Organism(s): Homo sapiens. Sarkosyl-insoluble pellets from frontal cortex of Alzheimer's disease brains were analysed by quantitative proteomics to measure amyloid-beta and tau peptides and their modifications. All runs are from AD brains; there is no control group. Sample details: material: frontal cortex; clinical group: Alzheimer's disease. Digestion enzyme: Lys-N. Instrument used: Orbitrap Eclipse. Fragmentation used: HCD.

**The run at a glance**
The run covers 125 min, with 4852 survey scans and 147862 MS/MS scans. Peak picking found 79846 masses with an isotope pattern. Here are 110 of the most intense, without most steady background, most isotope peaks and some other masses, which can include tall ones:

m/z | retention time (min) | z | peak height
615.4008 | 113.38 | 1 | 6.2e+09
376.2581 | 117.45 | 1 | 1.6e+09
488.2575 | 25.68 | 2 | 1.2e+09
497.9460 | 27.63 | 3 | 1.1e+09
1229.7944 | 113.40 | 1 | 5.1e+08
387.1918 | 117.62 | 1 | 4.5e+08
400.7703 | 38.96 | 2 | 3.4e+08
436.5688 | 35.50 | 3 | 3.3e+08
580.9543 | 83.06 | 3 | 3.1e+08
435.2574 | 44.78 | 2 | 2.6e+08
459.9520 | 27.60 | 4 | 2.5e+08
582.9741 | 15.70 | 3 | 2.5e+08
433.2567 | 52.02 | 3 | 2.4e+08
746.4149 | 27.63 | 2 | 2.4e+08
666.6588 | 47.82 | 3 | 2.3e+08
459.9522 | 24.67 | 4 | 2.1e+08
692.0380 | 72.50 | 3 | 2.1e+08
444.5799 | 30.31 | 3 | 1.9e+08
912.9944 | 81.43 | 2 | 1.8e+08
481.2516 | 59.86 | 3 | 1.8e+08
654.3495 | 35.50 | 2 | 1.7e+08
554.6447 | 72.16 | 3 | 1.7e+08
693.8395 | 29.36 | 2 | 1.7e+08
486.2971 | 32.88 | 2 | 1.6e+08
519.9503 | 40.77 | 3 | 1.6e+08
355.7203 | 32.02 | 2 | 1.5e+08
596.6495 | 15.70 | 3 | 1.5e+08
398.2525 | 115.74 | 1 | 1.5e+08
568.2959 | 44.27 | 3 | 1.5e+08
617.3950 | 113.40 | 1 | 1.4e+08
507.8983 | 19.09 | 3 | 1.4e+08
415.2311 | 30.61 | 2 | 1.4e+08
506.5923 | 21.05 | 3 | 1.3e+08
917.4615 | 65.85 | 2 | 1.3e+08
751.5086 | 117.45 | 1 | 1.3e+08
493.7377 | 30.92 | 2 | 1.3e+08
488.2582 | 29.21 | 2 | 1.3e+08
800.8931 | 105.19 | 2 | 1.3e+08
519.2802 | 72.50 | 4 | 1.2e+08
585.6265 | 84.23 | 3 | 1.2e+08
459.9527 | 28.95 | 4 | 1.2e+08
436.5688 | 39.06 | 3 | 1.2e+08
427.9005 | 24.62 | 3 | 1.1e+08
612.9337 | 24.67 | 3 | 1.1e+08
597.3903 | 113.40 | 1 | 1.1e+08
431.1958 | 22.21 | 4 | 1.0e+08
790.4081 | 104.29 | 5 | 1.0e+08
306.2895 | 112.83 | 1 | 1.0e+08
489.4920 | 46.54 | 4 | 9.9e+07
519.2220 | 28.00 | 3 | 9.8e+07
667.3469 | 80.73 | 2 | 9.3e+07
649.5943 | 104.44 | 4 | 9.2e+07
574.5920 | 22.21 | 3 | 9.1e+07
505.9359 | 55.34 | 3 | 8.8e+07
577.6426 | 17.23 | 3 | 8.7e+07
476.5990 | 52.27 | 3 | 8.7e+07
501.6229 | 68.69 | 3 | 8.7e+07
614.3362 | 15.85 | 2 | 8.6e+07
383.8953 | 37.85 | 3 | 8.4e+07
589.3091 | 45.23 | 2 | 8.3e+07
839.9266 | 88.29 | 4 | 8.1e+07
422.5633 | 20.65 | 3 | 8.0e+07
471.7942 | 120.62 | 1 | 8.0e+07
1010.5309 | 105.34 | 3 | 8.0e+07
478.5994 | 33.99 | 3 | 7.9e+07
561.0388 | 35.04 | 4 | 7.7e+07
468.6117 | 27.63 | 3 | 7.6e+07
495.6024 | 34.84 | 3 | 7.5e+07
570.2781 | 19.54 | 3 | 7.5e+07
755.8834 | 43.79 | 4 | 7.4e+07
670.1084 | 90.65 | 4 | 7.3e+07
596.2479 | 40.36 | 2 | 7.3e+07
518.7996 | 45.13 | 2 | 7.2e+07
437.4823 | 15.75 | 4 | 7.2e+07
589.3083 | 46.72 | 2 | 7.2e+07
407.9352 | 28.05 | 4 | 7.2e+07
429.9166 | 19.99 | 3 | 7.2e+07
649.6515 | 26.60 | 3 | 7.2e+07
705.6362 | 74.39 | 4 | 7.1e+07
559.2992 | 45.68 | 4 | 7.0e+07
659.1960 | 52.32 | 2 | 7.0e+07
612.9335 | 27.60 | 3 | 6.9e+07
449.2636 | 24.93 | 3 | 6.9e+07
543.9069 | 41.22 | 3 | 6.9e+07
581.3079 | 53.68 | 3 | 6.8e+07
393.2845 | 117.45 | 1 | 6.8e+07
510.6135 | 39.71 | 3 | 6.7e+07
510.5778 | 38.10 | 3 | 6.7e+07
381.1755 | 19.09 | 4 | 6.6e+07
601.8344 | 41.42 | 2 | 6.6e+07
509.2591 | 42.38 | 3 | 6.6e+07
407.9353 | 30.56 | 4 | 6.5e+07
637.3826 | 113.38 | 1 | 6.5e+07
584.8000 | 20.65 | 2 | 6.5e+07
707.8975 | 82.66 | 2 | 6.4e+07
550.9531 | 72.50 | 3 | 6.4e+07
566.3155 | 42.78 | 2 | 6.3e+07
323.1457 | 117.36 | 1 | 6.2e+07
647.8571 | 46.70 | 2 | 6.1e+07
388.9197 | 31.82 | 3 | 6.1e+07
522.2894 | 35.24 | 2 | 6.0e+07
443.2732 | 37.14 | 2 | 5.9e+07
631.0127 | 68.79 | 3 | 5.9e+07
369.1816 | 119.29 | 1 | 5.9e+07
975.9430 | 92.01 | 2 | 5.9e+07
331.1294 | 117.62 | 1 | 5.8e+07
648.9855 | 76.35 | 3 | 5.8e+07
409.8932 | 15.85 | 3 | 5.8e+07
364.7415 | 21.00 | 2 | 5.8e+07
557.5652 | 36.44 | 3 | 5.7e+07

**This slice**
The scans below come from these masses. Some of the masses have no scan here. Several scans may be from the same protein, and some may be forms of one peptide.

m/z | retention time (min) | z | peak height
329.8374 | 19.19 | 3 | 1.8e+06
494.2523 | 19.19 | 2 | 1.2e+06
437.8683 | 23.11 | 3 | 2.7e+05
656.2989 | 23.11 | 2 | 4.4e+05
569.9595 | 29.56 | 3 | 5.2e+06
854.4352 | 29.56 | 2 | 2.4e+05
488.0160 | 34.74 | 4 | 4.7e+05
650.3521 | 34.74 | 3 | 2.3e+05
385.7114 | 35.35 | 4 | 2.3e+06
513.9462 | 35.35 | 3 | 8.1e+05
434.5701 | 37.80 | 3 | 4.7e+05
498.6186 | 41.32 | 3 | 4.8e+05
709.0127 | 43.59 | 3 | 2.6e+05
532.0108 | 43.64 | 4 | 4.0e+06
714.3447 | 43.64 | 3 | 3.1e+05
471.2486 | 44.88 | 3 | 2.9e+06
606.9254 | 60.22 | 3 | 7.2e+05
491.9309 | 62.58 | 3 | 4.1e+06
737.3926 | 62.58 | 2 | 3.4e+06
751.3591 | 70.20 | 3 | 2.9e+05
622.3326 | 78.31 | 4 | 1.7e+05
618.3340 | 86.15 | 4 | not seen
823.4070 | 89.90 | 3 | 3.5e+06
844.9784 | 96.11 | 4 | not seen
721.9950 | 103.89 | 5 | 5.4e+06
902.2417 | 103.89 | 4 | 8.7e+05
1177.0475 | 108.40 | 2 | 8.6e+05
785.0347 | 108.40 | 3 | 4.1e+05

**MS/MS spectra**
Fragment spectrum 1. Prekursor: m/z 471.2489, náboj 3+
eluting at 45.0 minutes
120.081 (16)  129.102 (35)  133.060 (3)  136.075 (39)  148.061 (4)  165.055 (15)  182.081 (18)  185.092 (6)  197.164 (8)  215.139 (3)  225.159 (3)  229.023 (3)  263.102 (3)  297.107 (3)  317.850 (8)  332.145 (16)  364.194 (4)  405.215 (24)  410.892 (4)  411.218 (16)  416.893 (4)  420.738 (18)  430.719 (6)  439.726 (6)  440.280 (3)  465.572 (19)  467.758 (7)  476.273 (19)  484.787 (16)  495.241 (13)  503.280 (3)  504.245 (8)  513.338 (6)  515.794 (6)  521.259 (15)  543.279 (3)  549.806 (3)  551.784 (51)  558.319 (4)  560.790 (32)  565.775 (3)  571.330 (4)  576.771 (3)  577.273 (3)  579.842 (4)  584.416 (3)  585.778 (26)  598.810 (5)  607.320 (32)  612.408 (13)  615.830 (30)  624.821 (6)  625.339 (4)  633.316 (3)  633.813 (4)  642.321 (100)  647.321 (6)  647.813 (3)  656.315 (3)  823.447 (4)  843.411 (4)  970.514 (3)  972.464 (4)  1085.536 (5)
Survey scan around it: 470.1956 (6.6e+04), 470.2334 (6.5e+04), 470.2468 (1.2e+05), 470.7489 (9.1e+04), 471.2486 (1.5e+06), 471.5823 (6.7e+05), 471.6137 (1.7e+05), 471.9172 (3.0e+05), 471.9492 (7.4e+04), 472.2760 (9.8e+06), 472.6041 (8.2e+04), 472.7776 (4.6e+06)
Likeliest peptide: KLEGRRLDFDY, near certain, 99%
From: Endophilin-A1 (SH3GL2, Q99962) (or a close relative)
Assigned peaks:
  120.081 imm F
  136.075 imm Y
  182.081 y1
  225.159 b2-NH3
  263.102 internal DF
  297.107 y2
  411.218 b4-NH3
  465.572 parent-NH3^3
  476.273 b8-NH3^2
  484.787 b8^2
  521.259 y8^2
  549.806 b9-NH3^2
  558.319 b9^2
  576.771 y9-H2O^2
  577.273 y9-NH3^2
  585.778 y9^2
  607.320 b10-NH3^2
  615.830 b10^2
  633.316 y10-H2O^2
  633.813 y10-NH3^2
  642.321 y10^2

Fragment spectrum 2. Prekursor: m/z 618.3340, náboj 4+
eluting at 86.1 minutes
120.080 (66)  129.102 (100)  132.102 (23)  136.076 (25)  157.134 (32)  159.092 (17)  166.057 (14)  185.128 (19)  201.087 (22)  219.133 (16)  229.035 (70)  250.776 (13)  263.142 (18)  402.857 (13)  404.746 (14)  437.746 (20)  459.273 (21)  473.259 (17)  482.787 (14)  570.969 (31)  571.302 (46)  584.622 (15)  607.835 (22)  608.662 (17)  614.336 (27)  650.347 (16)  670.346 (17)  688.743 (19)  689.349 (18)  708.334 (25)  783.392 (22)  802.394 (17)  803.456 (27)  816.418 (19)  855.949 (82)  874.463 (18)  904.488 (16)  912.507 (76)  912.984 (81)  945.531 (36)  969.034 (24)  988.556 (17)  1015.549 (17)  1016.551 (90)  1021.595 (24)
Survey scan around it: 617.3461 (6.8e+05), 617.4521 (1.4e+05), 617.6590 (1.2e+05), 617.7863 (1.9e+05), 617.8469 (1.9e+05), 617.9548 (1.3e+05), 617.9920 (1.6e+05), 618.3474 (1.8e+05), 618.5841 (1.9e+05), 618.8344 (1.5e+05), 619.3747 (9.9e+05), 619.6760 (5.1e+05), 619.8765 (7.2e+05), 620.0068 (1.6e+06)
Likeliest peptide: KIRGQEKGPGYPQAEALLAEAML, very likely, 90%
From: Endophilin-A1 (SH3GL2, Q99962)
Assigned peaks:
  132.102 y1
  136.076 imm Y
  263.142 y2
  570.969 b16^3
  571.302 b16^3 13C
  607.835 b11^2
  608.662 b17^3
  855.949 b16^2
  969.034 b18^2

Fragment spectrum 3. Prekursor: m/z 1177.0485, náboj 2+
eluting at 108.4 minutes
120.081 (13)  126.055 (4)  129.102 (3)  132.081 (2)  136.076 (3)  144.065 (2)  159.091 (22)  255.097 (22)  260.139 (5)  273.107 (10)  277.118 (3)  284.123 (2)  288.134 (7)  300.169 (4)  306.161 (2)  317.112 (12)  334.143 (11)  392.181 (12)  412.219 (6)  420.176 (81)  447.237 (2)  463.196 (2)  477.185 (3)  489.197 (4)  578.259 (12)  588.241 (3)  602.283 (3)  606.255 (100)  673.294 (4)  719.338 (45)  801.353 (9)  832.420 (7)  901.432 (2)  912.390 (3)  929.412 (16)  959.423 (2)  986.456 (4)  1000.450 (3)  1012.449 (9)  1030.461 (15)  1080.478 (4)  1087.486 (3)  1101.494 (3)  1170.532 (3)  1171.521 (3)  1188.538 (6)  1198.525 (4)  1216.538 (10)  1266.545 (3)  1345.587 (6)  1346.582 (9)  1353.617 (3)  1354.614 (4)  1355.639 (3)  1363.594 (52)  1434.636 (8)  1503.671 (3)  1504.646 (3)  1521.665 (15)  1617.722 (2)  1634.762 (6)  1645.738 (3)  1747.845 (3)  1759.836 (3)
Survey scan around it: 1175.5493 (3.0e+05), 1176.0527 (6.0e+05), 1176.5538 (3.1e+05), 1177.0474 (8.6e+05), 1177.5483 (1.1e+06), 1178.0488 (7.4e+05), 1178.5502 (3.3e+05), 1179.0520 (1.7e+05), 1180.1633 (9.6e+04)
Likeliest peptide: [Acetyl]-TEFWLISAPGEKTC[Carbamidomethyl]QQTWE, near certain, 99%
From: V-type proton ATPase subunit C 1 (ATP6V1C1, P21283)
Assigned peaks:
  120.081 imm F
  144.065 b1
  159.091 imm W
  255.097 b2-H2O
  260.139 internal TW-CO
  273.107 b2
  277.118 internal EF
  284.123 internal PGE
  288.134 internal TW
  300.169 internal WL
  334.143 y2
  392.181 a3
  412.219 internal PGEK
  420.176 b3
  447.237 internal FWL
  463.196 internal EFW
  578.259 a4
  588.241 b4-H2O
  606.255 b4
  673.294 y5-H2O
  719.338 b5
  832.420 b6
  901.432 b7-H2O
  1080.478 y8
  1266.545 y10
  1345.587 y11-H2O
  1346.582 y11-NH3
  1363.594 y11
  1434.636 y12
  1503.671 y13-H2O
  1504.646 y13-NH3
  1521.665 y13
  1617.722 y14-NH3
  1634.762 y14
  1645.738 b14-NH3
  1747.845 y15

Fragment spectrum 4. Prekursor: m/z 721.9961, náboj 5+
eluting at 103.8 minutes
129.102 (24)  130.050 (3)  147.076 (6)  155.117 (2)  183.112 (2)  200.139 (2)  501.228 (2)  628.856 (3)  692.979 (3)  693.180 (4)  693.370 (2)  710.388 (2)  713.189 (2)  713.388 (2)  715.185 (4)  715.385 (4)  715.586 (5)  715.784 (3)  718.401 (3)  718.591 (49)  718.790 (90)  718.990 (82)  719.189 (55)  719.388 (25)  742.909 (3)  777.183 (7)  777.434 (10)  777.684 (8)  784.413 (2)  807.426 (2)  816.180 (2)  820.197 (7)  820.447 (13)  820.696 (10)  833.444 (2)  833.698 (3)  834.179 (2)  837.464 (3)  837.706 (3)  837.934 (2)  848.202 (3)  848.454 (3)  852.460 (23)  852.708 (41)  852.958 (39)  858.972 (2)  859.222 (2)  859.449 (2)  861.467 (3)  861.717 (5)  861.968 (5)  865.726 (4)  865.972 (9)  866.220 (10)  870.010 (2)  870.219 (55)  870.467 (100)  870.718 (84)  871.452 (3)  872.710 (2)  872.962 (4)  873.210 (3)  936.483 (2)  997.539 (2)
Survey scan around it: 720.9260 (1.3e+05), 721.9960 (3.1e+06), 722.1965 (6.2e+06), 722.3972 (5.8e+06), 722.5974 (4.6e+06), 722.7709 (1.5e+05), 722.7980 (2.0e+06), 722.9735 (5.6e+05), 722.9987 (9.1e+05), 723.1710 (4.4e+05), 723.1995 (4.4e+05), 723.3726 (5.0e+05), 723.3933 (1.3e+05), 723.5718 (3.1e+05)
Likeliest peptide: no reliable match

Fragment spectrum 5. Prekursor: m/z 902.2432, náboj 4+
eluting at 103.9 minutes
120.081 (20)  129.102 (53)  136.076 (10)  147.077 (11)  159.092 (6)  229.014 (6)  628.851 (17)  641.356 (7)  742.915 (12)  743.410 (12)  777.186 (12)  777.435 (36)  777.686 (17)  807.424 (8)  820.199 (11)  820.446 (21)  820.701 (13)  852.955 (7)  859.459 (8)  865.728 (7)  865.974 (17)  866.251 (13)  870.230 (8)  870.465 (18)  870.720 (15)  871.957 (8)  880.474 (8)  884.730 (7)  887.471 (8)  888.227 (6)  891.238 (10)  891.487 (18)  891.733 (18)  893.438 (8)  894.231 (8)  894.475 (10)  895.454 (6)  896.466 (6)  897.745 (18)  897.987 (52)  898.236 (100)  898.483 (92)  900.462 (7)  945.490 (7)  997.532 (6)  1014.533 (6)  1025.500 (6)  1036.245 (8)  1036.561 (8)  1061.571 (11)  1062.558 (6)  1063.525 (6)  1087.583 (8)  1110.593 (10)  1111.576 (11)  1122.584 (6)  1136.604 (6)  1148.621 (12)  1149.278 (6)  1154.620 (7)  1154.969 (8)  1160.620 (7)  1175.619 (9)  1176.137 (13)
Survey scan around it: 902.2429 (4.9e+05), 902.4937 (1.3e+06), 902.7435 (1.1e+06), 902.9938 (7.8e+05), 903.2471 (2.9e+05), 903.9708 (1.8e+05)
Likeliest peptide: KAEGDVAALNRRIQLVEEELDRAQERLATALQ, very likely, 90%
From: Tropomyosin alpha-4 chain (TPM4, P67936)
Assigned peaks:
  147.077 y1
  628.851 y11^2
  641.356 b12^2
  742.915 y13^2
  743.410 y13^2 13C
  807.424 y14^2
  820.199 y29^4
  820.446 y29^4 13C
  820.701 y29^4 13C2
  871.957 y15^2
  897.745 parent-H2O^4
  897.987 parent-NH3^4
  898.236 parent-NH3^4 13C
  898.483 parent-NH3^4 13C2
  945.490 b25^3
  997.532 b26^3
  1061.571 b19^2
  1154.620 y20-NH3^2
  1175.619 b21^2

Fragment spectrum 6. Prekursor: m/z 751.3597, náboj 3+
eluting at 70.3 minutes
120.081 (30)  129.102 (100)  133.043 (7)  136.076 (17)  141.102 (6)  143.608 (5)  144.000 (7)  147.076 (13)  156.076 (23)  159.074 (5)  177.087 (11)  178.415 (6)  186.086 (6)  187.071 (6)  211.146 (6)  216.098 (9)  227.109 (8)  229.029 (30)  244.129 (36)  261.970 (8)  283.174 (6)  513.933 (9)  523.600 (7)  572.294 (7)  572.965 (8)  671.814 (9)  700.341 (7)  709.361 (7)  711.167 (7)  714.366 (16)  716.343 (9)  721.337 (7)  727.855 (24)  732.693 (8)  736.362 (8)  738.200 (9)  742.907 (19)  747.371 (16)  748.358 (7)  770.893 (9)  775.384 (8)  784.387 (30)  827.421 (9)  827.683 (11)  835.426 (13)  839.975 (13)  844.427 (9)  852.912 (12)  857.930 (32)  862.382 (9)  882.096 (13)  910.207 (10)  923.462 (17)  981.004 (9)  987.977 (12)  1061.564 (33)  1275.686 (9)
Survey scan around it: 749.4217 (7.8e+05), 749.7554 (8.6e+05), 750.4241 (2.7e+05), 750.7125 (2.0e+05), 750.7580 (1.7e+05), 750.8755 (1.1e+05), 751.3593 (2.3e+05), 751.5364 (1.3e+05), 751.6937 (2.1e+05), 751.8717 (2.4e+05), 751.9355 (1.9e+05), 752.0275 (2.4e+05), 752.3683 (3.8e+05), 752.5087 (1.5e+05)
Likeliest peptide: KEEGEAFAREHGLIFMETSA, very likely, 90%
From: Ras-related protein Rab-2A (RAB2A, P61019)
Assigned peaks:
  120.081 imm F
  159.074 y2-H2O
  177.087 y2
  727.855 b13^2
  775.384 b14-H2O^2
  784.387 b14^2
  857.930 b15^2
  862.382 b8
  923.462 b16^2
  987.977 b17^2

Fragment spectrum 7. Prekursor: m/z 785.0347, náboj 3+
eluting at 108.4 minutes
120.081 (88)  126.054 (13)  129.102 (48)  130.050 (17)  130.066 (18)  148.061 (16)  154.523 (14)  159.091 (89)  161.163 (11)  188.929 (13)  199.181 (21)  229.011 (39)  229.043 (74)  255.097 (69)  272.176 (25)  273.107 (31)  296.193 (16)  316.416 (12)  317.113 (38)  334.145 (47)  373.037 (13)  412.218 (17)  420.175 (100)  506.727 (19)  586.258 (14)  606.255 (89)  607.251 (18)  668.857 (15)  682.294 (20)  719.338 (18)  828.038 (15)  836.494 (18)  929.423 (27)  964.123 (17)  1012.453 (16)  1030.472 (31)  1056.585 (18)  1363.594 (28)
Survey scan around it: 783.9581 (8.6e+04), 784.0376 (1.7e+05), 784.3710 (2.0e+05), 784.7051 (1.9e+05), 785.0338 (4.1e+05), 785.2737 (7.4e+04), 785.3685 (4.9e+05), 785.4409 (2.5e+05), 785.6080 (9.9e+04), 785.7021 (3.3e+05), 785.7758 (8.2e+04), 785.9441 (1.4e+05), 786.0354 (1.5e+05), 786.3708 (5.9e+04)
Same neutral mass as scan 3, at another charge and at about the same time. Recurring here: scan 3's b2, b3, b4, b5, y2 and y11.
Likeliest peptide: [Acetyl]-TEFWLISAPGEKTC[Carbamidomethyl]QQTWE, very likely, 90%
From: V-type proton ATPase subunit C 1 (ATP6V1C1, P21283)
Assigned peaks:
  120.081 imm F
  130.050 y1-H2O
  148.061 y1
  159.091 imm W
  255.097 b2-H2O
  273.107 b2
  334.145 y2
  412.218 internal PGEK
  420.175 b3
  606.255 b4
  682.294 y11^2
  719.338 b5
  1363.594 y11

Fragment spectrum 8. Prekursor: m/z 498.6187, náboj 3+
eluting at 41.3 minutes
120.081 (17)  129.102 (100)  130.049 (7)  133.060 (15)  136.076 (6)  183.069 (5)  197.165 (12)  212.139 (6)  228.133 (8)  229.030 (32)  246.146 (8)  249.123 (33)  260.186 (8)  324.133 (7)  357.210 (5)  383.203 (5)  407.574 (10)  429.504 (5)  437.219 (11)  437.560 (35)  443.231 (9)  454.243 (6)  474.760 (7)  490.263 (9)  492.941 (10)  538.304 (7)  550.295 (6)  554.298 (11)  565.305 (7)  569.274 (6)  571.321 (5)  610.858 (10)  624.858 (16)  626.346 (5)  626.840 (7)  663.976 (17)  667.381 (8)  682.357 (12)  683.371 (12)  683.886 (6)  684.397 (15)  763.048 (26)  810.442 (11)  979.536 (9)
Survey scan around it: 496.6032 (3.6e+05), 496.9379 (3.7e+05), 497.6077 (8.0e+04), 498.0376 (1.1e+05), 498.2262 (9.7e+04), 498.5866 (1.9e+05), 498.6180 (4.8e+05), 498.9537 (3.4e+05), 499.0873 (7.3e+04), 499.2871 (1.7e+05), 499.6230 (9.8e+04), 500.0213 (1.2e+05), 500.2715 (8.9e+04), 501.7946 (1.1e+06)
Likeliest peptide: KINSQIKIDAHLN, near certain, 99%
From: Ubiquitin-like modifier-activating enzyme 6 (UBA6, A0AVT1)
Assigned peaks:
  133.060 y1
  228.133 y2-H2O
  246.146 y2
  324.133 internal DAH
  383.203 y3
  437.219 y4-NH3
  454.243 y4
  492.941 parent-NH3^3
  554.298 b5-NH3
  569.274 y5
  571.321 b5
  624.858 b11^2
  626.840 y11^2
  667.381 b6-NH3
  682.357 y6
  683.371 y12^2
  684.397 b6
  810.442 y7

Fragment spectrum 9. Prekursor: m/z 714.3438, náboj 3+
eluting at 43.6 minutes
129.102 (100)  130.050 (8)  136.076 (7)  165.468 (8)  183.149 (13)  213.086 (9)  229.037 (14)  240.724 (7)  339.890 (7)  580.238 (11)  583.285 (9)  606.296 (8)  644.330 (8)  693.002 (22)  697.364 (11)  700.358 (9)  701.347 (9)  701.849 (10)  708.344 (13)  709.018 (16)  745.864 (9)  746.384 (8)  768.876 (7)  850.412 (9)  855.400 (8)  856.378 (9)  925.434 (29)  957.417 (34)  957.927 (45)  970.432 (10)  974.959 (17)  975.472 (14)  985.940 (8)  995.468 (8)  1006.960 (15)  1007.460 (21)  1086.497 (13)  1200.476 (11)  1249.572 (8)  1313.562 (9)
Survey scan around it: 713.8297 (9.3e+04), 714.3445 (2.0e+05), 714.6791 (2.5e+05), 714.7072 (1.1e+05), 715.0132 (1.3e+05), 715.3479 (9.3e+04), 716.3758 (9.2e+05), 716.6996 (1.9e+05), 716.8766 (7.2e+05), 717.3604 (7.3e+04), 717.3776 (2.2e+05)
Likeliest peptide: KVGGAEGTKLDDDFKEM[Oxidation]ER, near certain, 99%
From: Endophilin-A1 (SH3GL2, Q99962)
Assigned peaks:
  580.238 y4
  644.330 y5-CH4SO
  700.358 b8
  855.400 y6
  856.378 y14-NH3^2
  957.417 y17^2
  957.927 y17^2 13C
  970.432 y7
  974.959 b18-H2O^2
  1006.960 y18^2
  1007.460 y18^2 13C
  1200.476 y9
  1249.572 y10-CH4SO
  1313.562 y10

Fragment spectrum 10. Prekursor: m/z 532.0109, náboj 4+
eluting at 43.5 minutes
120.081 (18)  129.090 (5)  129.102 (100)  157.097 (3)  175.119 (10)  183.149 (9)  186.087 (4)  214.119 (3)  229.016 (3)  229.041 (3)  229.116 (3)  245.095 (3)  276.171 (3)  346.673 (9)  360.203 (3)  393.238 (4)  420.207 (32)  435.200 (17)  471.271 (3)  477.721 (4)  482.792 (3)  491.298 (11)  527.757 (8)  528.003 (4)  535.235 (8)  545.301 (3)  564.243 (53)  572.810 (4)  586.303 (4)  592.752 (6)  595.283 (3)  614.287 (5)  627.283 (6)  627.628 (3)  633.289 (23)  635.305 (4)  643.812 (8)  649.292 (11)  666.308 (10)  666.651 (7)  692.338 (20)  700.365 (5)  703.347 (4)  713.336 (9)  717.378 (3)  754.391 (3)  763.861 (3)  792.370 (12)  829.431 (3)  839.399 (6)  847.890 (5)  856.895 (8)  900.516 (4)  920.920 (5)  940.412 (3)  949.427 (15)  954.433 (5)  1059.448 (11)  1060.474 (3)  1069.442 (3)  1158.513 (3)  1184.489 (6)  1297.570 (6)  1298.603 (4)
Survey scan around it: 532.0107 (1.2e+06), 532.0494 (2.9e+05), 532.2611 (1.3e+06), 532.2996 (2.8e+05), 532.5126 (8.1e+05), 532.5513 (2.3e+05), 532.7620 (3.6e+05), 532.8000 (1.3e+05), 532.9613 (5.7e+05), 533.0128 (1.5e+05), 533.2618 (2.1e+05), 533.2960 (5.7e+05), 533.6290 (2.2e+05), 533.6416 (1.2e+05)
Against scan 9, the neutral mass is about 16.00 Da lighter. The peaks in common include scan 9's b8. Moved by the same mass: that scan's y4 to 564.243, y6 to 839.399, y7 to 954.433, y9 to 1184.489, y10 to 1297.570.
Likeliest peptide: KVGGAEGTKLDDDFKEMER, near certain, 99%
From: Endophilin-A1 (SH3GL2, Q99962)
Assigned peaks:
  120.081 imm F
  129.102 internal VG-CO
  157.097 internal VG
  175.119 y1
  186.087 internal GGA
  214.119 internal VGG
  229.116 internal LD
  276.171 internal FK
  346.673 y5^2
  420.207 y6^2
  435.200 y3
  471.271 b10^2
  477.721 y7^2
  527.757 parent-NH3^4
  528.003 parent-NH3^4 13C
  535.235 y8^2
  564.243 y4
  586.303 b12^2
  592.752 y9^2
  595.283 y15^3
  614.287 y16^3
  633.289 y17^3
  635.305 b13-NH3^2
  643.812 b13^2
  649.292 y10^2
  666.308 y18^3
  692.338 y5
  700.365 b8
  713.336 y11^2
  763.861 y12^2
  792.370 y13^2
  839.399 y6
  847.890 y14-H2O^2
  856.895 y14^2
  920.920 y16^2
  940.412 y17-H2O^2
  949.427 y17^2
  954.433 y7
  1184.489 y9
  1297.570 y10

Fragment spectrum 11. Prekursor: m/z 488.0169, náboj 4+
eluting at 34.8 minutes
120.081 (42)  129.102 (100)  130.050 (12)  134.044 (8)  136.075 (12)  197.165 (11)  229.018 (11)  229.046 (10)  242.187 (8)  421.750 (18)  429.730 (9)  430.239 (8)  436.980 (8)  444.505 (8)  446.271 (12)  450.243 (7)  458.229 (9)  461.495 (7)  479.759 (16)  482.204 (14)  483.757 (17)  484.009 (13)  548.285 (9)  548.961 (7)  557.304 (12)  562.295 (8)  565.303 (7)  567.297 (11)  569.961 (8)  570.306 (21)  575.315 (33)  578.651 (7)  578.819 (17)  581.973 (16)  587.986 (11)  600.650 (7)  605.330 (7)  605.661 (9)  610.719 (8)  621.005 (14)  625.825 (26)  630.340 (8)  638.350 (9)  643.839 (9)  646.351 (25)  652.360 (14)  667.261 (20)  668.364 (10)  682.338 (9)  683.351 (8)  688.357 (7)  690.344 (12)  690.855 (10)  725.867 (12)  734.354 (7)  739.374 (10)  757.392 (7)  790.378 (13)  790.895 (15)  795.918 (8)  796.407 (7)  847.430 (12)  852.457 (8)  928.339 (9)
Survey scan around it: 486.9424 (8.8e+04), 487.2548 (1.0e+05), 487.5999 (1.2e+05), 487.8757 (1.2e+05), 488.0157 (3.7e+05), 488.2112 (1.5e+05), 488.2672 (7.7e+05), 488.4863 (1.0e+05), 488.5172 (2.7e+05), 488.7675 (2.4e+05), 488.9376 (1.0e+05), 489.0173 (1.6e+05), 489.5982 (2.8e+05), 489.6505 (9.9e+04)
Likeliest peptide: KLKEAETRAEFAERTVA, near certain, 99%
From: Tropomyosin alpha-4 chain (TPM4, P67936)
Assigned peaks:
  120.081 imm F
  242.187 b2
  446.271 y4
  483.757 parent-NH3^4
  484.009 parent-NH3^4 13C
  557.304 y5-H2O
  569.961 y15^3
  570.306 b10-NH3^2
  575.315 y5
  578.819 b10^2
  625.825 y11^2
  643.839 b11-NH3^2
  646.351 y6
  652.360 b11^2
  690.344 y12^2
  725.867 y13^2
  790.378 y14^2

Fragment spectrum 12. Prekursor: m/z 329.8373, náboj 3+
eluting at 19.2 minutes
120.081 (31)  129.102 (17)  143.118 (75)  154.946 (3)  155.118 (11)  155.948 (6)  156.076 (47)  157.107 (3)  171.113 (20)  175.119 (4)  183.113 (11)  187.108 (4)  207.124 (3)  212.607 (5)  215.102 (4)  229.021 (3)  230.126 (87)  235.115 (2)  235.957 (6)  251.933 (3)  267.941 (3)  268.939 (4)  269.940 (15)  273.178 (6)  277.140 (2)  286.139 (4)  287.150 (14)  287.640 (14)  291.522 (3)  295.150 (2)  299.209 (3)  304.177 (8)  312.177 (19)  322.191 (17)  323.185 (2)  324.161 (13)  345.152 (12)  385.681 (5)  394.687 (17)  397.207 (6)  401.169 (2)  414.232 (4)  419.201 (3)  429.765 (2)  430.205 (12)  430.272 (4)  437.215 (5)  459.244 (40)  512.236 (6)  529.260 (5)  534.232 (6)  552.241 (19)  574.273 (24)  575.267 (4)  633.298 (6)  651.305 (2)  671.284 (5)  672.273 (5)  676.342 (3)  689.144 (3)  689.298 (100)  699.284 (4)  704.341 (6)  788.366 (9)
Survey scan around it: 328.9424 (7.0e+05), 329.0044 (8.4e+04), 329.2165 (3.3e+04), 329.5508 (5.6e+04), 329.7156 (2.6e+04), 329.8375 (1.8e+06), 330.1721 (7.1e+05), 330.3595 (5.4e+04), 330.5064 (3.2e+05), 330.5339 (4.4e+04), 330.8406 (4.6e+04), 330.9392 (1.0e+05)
Likeliest peptide: KAVDDFRH, near certain, 99%
From: V-type proton ATPase subunit C 1 (ATP6V1C1, P21283)
Assigned peaks:
  120.081 imm F
  143.118 internal AV-CO
  156.076 y1
  171.113 internal AV
  183.113 b2-NH3
  187.108 internal VD-CO
  215.102 internal VD
  230.126 y3^2
  286.139 internal AVD
  287.640 y4^2
  295.150 y2-NH3
  299.209 b3
  304.177 internal FR
  312.177 y2
  324.161 parent-NH3^3
  345.152 y5^2
  385.681 y6-H2O^2
  394.687 y6^2
  397.207 b4-NH3
  401.169 internal AVDD
  414.232 b4
  419.201 internal DFR
  430.205 y7^2
  459.244 y3
  512.236 b5-NH3
  529.260 b5
  534.232 internal DDFR
  574.273 y4
  671.284 y5-H2O
  672.273 y5-NH3
  689.298 y5
  788.366 y6

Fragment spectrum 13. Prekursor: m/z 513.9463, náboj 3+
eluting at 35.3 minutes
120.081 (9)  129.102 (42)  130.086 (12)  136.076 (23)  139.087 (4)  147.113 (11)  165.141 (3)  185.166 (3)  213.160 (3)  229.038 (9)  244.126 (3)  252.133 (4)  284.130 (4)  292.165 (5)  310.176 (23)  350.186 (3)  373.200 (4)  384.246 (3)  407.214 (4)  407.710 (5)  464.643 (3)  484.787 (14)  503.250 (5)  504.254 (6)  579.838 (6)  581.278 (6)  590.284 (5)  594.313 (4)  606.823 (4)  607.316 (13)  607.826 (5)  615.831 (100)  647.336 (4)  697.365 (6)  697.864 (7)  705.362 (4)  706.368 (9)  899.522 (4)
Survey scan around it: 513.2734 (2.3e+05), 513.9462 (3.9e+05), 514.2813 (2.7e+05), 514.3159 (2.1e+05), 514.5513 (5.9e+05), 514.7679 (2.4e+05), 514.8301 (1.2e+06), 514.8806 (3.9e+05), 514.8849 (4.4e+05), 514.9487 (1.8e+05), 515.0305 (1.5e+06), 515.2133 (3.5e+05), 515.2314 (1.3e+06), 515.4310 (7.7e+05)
Compared with scan 1, the neutral mass is about 128.09 Da heavier. The peaks in common include scan 1's b8^2 and b10^2. Moved by the same mass, divided by the ion's charge: scan 1's y1 to 310.176 (y2 here), y10^2 to 706.368 (y11^2 here).
Likeliest peptide: KLEGRRLDFDYK, very likely, 90%
From: Endophilin-A1 (SH3GL2, Q99962) (or a close relative)
Assigned peaks:
  120.081 imm F
  129.102 y1-H2O
  130.086 y1-NH3
  136.076 imm Y
  147.113 y1
  292.165 y2-H2O
  310.176 y2
  484.787 b8^2
  606.823 b10-H2O^2
  607.316 b10-NH3^2
  615.831 b10^2
  697.365 b11^2
  697.864 y11-NH3^2
  706.368 y11^2

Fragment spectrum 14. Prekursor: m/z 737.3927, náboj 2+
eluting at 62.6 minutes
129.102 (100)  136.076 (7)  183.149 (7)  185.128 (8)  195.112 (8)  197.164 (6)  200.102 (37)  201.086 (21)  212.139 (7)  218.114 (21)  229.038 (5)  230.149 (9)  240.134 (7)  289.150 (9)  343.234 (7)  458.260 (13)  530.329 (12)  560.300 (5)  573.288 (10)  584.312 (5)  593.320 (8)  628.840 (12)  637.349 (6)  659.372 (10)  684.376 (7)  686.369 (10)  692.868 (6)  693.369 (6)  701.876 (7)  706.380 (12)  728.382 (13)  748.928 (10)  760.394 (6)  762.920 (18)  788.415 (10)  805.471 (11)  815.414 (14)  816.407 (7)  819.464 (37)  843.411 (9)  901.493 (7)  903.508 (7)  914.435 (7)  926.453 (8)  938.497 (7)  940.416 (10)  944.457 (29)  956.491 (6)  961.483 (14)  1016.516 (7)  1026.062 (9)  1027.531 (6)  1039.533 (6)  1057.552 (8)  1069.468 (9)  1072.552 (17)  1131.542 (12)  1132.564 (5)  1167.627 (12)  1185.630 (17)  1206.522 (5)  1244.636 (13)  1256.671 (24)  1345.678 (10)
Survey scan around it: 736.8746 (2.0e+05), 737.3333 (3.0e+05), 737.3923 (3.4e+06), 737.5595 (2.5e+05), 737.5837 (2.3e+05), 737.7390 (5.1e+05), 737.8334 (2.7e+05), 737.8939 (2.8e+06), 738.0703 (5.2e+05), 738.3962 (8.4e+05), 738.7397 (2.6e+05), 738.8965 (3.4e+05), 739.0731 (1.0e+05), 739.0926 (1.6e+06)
Likeliest peptide: KTIDDLEEKLAQA, near certain, 99%
From: Tropomyosin alpha-4 chain (TPM4, P67936)
Assigned peaks:
  185.128 internal LA
  200.102 y2-H2O
  201.086 y2-NH3
  212.139 b2-H2O
  218.114 y2
  230.149 b2
  289.150 y3
  343.234 b3
  458.260 b4
  530.329 y5
  573.288 b5
  584.312 b10-H2O^2
  593.320 b10^2
  628.840 b11^2
  659.372 y6
  686.369 b6
  692.868 b12^2
  693.369 b12^2 13C
  728.382 parent-H2O^2
  788.415 y7
  815.414 b7
  901.493 y8
  926.453 b8-H2O
  944.457 b8
  1016.516 y9
  1072.552 b9
  1131.542 y10
  1167.627 b10-H2O
  1185.630 b10
  1244.636 y11
  1256.671 b11
  1345.678 y12

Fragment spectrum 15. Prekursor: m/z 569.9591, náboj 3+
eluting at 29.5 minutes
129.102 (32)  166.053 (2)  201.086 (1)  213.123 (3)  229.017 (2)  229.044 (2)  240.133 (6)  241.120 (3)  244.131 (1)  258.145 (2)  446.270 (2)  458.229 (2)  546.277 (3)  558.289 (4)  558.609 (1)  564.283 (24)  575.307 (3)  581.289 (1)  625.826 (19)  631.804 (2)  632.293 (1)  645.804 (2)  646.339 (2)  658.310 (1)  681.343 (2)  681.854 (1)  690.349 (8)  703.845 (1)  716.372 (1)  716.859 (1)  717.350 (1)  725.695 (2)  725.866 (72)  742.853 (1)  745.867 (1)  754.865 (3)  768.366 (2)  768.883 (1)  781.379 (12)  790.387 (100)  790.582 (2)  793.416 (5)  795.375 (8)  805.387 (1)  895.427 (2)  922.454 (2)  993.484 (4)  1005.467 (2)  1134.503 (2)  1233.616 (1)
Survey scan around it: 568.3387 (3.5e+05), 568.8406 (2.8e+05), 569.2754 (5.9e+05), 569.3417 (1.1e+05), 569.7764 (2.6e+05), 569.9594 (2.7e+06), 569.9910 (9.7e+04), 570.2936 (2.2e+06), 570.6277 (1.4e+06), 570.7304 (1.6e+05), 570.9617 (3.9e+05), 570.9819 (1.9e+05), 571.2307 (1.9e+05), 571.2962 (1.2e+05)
Against scan 11, this peptide measures about 241.18 Da lighter. Recurring here: that scan's y4, y5, y6, y11^2, y12^2, y13^2 and y14^2.
Likeliest peptide: KEAETRAEFAERTVA, near certain, 99%
From: Tropomyosin alpha-4 chain (TPM4, P67936)
Assigned peaks:
  201.086 internal EA
  240.133 b2-H2O
  241.120 b2-NH3
  258.145 b2
  446.270 y4
  458.229 b4
  558.289 y5-NH3
  564.283 parent-NH3^3
  575.307 y5
  625.826 y11^2
  631.804 b11^2
  646.339 y6
  681.343 y12-H2O^2
  690.349 y12^2
  716.859 y13-H2O^2
  717.350 y13-NH3^2
  725.866 y13^2
  781.379 y14-H2O^2
  790.387 y14^2
  793.416 y7
  922.454 y8
  993.484 y9
  1233.616 y11-NH3

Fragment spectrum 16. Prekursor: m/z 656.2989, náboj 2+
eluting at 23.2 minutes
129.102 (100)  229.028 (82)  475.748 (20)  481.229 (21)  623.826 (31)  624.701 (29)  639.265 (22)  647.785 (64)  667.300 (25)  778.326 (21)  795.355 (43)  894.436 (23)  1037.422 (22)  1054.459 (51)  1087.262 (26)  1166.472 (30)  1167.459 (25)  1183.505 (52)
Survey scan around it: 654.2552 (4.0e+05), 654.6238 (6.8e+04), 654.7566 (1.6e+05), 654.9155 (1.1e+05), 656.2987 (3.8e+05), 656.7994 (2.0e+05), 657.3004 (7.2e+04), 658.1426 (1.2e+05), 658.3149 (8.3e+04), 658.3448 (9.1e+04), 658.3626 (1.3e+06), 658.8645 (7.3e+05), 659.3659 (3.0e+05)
Likeliest peptide: KEC[Carbamidomethyl]VQC[Carbamidomethyl]RAFN, near certain, 99%
From: Integrin beta-1 (ITGB1, P05556)
Assigned peaks:
  481.229 b7^2
  647.785 parent-NH3^2
  667.300 y5
  778.326 y6-NH3
  795.355 y6
  894.436 y7
  1037.422 y8-NH3
  1054.459 y8
  1166.472 y9-NH3
  1183.505 y9

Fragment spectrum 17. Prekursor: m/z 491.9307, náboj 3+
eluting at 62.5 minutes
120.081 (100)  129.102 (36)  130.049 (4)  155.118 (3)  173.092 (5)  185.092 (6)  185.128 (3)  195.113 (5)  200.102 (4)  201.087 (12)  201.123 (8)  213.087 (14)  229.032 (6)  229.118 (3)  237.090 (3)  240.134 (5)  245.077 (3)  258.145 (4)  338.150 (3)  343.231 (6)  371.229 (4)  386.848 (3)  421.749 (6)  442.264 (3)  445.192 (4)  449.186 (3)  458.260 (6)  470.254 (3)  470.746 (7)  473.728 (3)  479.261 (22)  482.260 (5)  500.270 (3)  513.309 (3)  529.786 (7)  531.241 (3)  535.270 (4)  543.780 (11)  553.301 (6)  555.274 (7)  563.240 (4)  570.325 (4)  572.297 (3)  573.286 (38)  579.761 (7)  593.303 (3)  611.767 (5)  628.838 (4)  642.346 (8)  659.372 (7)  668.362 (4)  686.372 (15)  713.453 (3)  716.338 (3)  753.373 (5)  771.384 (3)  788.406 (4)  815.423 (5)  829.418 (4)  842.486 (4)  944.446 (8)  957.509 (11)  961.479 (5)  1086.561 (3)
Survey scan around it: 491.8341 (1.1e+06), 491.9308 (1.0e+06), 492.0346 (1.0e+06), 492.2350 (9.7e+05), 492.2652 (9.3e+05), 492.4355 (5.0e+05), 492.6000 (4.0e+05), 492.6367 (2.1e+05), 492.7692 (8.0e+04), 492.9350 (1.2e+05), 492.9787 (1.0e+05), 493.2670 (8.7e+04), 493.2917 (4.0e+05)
The same neutral mass as scan 14, at another charge and at about the same time. Shared peaks include scan 14's b4, b5, b6, b7, b8, b11^2, y6 and y7.
Likeliest peptide: KTIDDLEEKLAQA, near certain, 99%
From: Tropomyosin alpha-4 chain (TPM4, P67936)
Assigned peaks:
  200.102 y2-H2O
  201.087 y2-NH3
  343.231 b3
  371.229 internal EKL
  442.264 internal EKLA
  445.192 internal TIDD
  458.260 b4
  500.270 internal LEEK
  513.309 y5-NH3
  555.274 b5-H2O
  573.286 b5
  628.838 b11^2
  642.346 y6-NH3
  659.372 y6
  668.362 b6-H2O
  686.372 b6
  771.384 y7-NH3
  788.406 y7
  815.423 b7
  944.446 b8

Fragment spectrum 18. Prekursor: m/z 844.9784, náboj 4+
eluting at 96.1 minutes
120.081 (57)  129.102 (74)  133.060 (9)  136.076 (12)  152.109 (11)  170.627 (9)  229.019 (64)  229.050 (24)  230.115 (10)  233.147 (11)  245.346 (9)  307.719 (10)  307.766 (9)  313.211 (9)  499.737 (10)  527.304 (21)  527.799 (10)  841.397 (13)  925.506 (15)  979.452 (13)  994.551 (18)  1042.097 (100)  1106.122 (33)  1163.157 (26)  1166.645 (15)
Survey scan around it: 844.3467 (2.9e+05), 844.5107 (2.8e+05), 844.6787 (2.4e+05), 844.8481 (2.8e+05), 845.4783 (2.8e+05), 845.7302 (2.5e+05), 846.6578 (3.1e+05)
Likeliest peptide: KLKPEDITQIQPQQLVLRLRSGEPQTFTL, toss-up, 60%
From: Integrin beta-1 (ITGB1, P05556), if the peptide is right
Assigned peaks:
  120.081 imm F
  233.147 y2
  527.304 b9^2
  1042.097 y18^2
  1106.122 y19^2

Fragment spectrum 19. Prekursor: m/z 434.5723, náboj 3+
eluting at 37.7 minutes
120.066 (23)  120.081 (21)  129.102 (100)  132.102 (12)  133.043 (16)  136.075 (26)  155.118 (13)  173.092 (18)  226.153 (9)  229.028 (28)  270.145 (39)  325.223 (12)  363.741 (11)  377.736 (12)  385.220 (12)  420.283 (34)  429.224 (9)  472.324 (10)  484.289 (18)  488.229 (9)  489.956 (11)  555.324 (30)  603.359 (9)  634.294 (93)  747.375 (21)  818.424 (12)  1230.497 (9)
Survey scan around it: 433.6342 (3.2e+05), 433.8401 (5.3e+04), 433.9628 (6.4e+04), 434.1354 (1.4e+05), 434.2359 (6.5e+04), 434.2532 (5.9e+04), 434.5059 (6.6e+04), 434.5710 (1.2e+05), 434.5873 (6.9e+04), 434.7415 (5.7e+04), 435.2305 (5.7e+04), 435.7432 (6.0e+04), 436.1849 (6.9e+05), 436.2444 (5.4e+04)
Likeliest peptide: KQAGVAIGRLC[Carbamidomethyl]E, very likely, 90%
From: PHD finger-like domain-containing protein 5A (PHF5A, Q7RTV0)
Assigned peaks:
  120.081 b2-H2O^2
  133.043 imm C(cam)
  385.220 b4
  484.289 b5
  555.324 b6
  634.294 y5
  747.375 y6
  818.424 y7

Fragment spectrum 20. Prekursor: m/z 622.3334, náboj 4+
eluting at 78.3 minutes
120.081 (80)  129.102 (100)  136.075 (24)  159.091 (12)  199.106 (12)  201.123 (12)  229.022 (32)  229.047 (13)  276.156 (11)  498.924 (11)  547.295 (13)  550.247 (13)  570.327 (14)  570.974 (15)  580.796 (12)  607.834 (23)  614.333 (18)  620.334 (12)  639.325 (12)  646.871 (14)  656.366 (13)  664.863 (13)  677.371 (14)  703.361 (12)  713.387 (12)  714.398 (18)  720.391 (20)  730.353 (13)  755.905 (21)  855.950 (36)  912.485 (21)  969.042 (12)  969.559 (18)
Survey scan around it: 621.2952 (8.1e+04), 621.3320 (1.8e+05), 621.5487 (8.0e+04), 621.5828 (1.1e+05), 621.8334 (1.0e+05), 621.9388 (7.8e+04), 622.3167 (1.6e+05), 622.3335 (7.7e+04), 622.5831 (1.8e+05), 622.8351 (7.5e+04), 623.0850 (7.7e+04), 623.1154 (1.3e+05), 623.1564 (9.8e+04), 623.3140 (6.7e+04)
Relative to scan 2, this peptide measures about 16.00 Da heavier. Shared peaks include scan 2's b11^2, b16^2, b16^3 and b18^2.
Likeliest peptide: KIRGQEKGPGYPQAEALLAEAM[Oxidation]L, very likely, 90%
From: Endophilin-A1 (SH3GL2, Q99962)
Assigned peaks:
  136.075 imm Y
  547.295 b15^3
  550.247 y5
  570.974 b16^3
  607.834 b11^2
  656.366 b12^2
  720.391 b13^2
  755.905 b14^2
  855.950 b16^2
  912.485 b17^2
  969.042 b18^2

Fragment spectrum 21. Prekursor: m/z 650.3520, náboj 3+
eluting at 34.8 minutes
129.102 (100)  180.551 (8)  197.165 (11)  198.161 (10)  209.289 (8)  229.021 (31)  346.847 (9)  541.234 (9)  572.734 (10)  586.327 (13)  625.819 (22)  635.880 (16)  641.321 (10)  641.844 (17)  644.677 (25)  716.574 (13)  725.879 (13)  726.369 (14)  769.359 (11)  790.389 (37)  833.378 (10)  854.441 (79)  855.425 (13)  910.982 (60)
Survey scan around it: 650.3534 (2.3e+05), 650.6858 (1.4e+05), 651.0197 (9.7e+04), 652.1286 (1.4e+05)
Same neutral mass as scan 11, in a different charge state and at about the same time. The peaks in common include scan 11's y11^2, y13^2 and y14^2.
Likeliest peptide: KLKEAETRAEFAERTVA, very likely, 90%
From: Tropomyosin alpha-4 chain (TPM4, P67936)
Assigned peaks:
  625.819 y11^2
  644.677 parent-NH3^3
  725.879 y13^2
  790.389 y14^2
  854.441 y15^2
  910.982 y16^2

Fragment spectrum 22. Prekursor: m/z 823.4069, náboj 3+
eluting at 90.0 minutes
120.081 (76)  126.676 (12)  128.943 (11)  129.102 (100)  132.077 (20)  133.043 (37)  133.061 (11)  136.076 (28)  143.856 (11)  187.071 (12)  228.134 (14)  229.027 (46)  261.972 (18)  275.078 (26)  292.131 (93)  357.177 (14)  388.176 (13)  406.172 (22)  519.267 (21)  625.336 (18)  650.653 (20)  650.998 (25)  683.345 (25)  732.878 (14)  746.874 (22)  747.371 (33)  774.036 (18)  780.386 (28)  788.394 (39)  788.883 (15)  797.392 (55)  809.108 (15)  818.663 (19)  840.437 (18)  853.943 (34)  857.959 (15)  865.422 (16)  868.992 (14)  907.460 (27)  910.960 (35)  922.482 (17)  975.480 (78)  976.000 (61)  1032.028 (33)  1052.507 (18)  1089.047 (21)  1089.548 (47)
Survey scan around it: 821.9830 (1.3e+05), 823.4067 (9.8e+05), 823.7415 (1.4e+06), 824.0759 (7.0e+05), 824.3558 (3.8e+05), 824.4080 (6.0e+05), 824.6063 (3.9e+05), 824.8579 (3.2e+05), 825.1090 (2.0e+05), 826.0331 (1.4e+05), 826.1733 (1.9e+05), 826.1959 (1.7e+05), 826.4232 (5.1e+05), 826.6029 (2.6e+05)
Likeliest peptide: KEENVGLHQTLDQTLNELNC[Carbamidomethyl]I, very likely, 90%
From: Tropomyosin alpha-4 chain (TPM4, P67936)
Assigned peaks:
  133.043 imm C(cam)
  228.134 internal LN
  292.131 y2
  357.177 internal LDQ
  406.172 y3
  519.267 y4
  625.336 b11^2
  746.874 b13^2
  747.371 b13^2 13C
  788.394 b14-H2O^2
  788.883 b14-NH3^2
  797.392 b14^2
  853.943 b15^2
  907.460 b8
  910.960 b16^2
  975.480 b17^2
  976.000 y17-NH3^2
  1032.028 b18^2
  1089.047 b19^2
  1089.548 b19^2 13C

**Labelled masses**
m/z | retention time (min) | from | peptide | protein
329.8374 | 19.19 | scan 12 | KAVDDFRH | ATP6V1C1
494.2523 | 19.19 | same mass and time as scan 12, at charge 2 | KAVDDFRH | ATP6V1C1
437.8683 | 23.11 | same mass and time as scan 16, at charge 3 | KEC[Carbamidomethyl]VQC[Carbamidomethyl]RAFN | ITGB1
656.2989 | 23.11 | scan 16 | KEC[Carbamidomethyl]VQC[Carbamidomethyl]RAFN | ITGB1
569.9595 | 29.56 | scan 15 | KEAETRAEFAERTVA | TPM4
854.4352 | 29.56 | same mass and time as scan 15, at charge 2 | KEAETRAEFAERTVA | TPM4
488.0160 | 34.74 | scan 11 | KLKEAETRAEFAERTVA | TPM4
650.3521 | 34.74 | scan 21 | KLKEAETRAEFAERTVA | TPM4
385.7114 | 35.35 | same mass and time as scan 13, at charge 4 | KLEGRRLDFDYK | SH3GL2 (or a close relative)
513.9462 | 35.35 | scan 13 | KLEGRRLDFDYK | SH3GL2 (or a close relative)
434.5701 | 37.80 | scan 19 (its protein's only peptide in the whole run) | KQAGVAIGRLC[Carbamidomethyl]E | PHF5A (rests on one peptide)
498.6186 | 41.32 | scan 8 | KINSQIKIDAHLN | UBA6
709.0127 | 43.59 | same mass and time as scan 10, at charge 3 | KVGGAEGTKLDDDFKEMER | SH3GL2
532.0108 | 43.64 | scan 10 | KVGGAEGTKLDDDFKEMER | SH3GL2
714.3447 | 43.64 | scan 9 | KVGGAEGTKLDDDFKEM[Oxidation]ER | SH3GL2
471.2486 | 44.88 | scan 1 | KLEGRRLDFDY | SH3GL2 (or a close relative)
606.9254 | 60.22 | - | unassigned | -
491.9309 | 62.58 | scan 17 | KTIDDLEEKLAQA | TPM4
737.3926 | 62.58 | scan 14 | KTIDDLEEKLAQA | TPM4
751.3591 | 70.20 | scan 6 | KEEGEAFAREHGLIFMETSA | RAB2A
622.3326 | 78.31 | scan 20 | KIRGQEKGPGYPQAEALLAEAM[Oxidation]L | SH3GL2
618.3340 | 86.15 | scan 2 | KIRGQEKGPGYPQAEALLAEAML | SH3GL2
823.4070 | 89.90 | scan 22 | KEENVGLHQTLDQTLNELNC[Carbamidomethyl]I | TPM4
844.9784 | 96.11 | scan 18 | KLKPEDITQIQPQQLVLRLRSGEPQTFTL (uncertain) | ITGB1, if the peptide is right
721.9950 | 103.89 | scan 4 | unassigned | -
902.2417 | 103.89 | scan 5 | KAEGDVAALNRRIQLVEEELDRAQERLATALQ | TPM4
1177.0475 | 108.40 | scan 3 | [Acetyl]-TEFWLISAPGEKTC[Carbamidomethyl]QQTWE | ATP6V1C1
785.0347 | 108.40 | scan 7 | [Acetyl]-TEFWLISAPGEKTC[Carbamidomethyl]QQTWE | ATP6V1C1

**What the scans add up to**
- Scans 1, 2, 9, 10, 13 and 20: 4 peptides of Endophilin-A1 (SH3GL2, Q99962). These scans cover residues 20-38, 76-98 and 160-171 of its 352 residues. 2 of the peptides could also come from a close relative.
- Scans 3, 7 and 12: 2 peptides of V-type proton ATPase subunit C 1 (ATP6V1C1, P21283). These scans cover residues 2-20 and 232-239 of its 382 residues.
- Scans 5, 11, 14, 15, 17, 21 and 22: 5 peptides of Tropomyosin alpha-4 chain (TPM4, P67936). These scans cover residues 44-75, 195-211 and 215-248 of its 248 residues.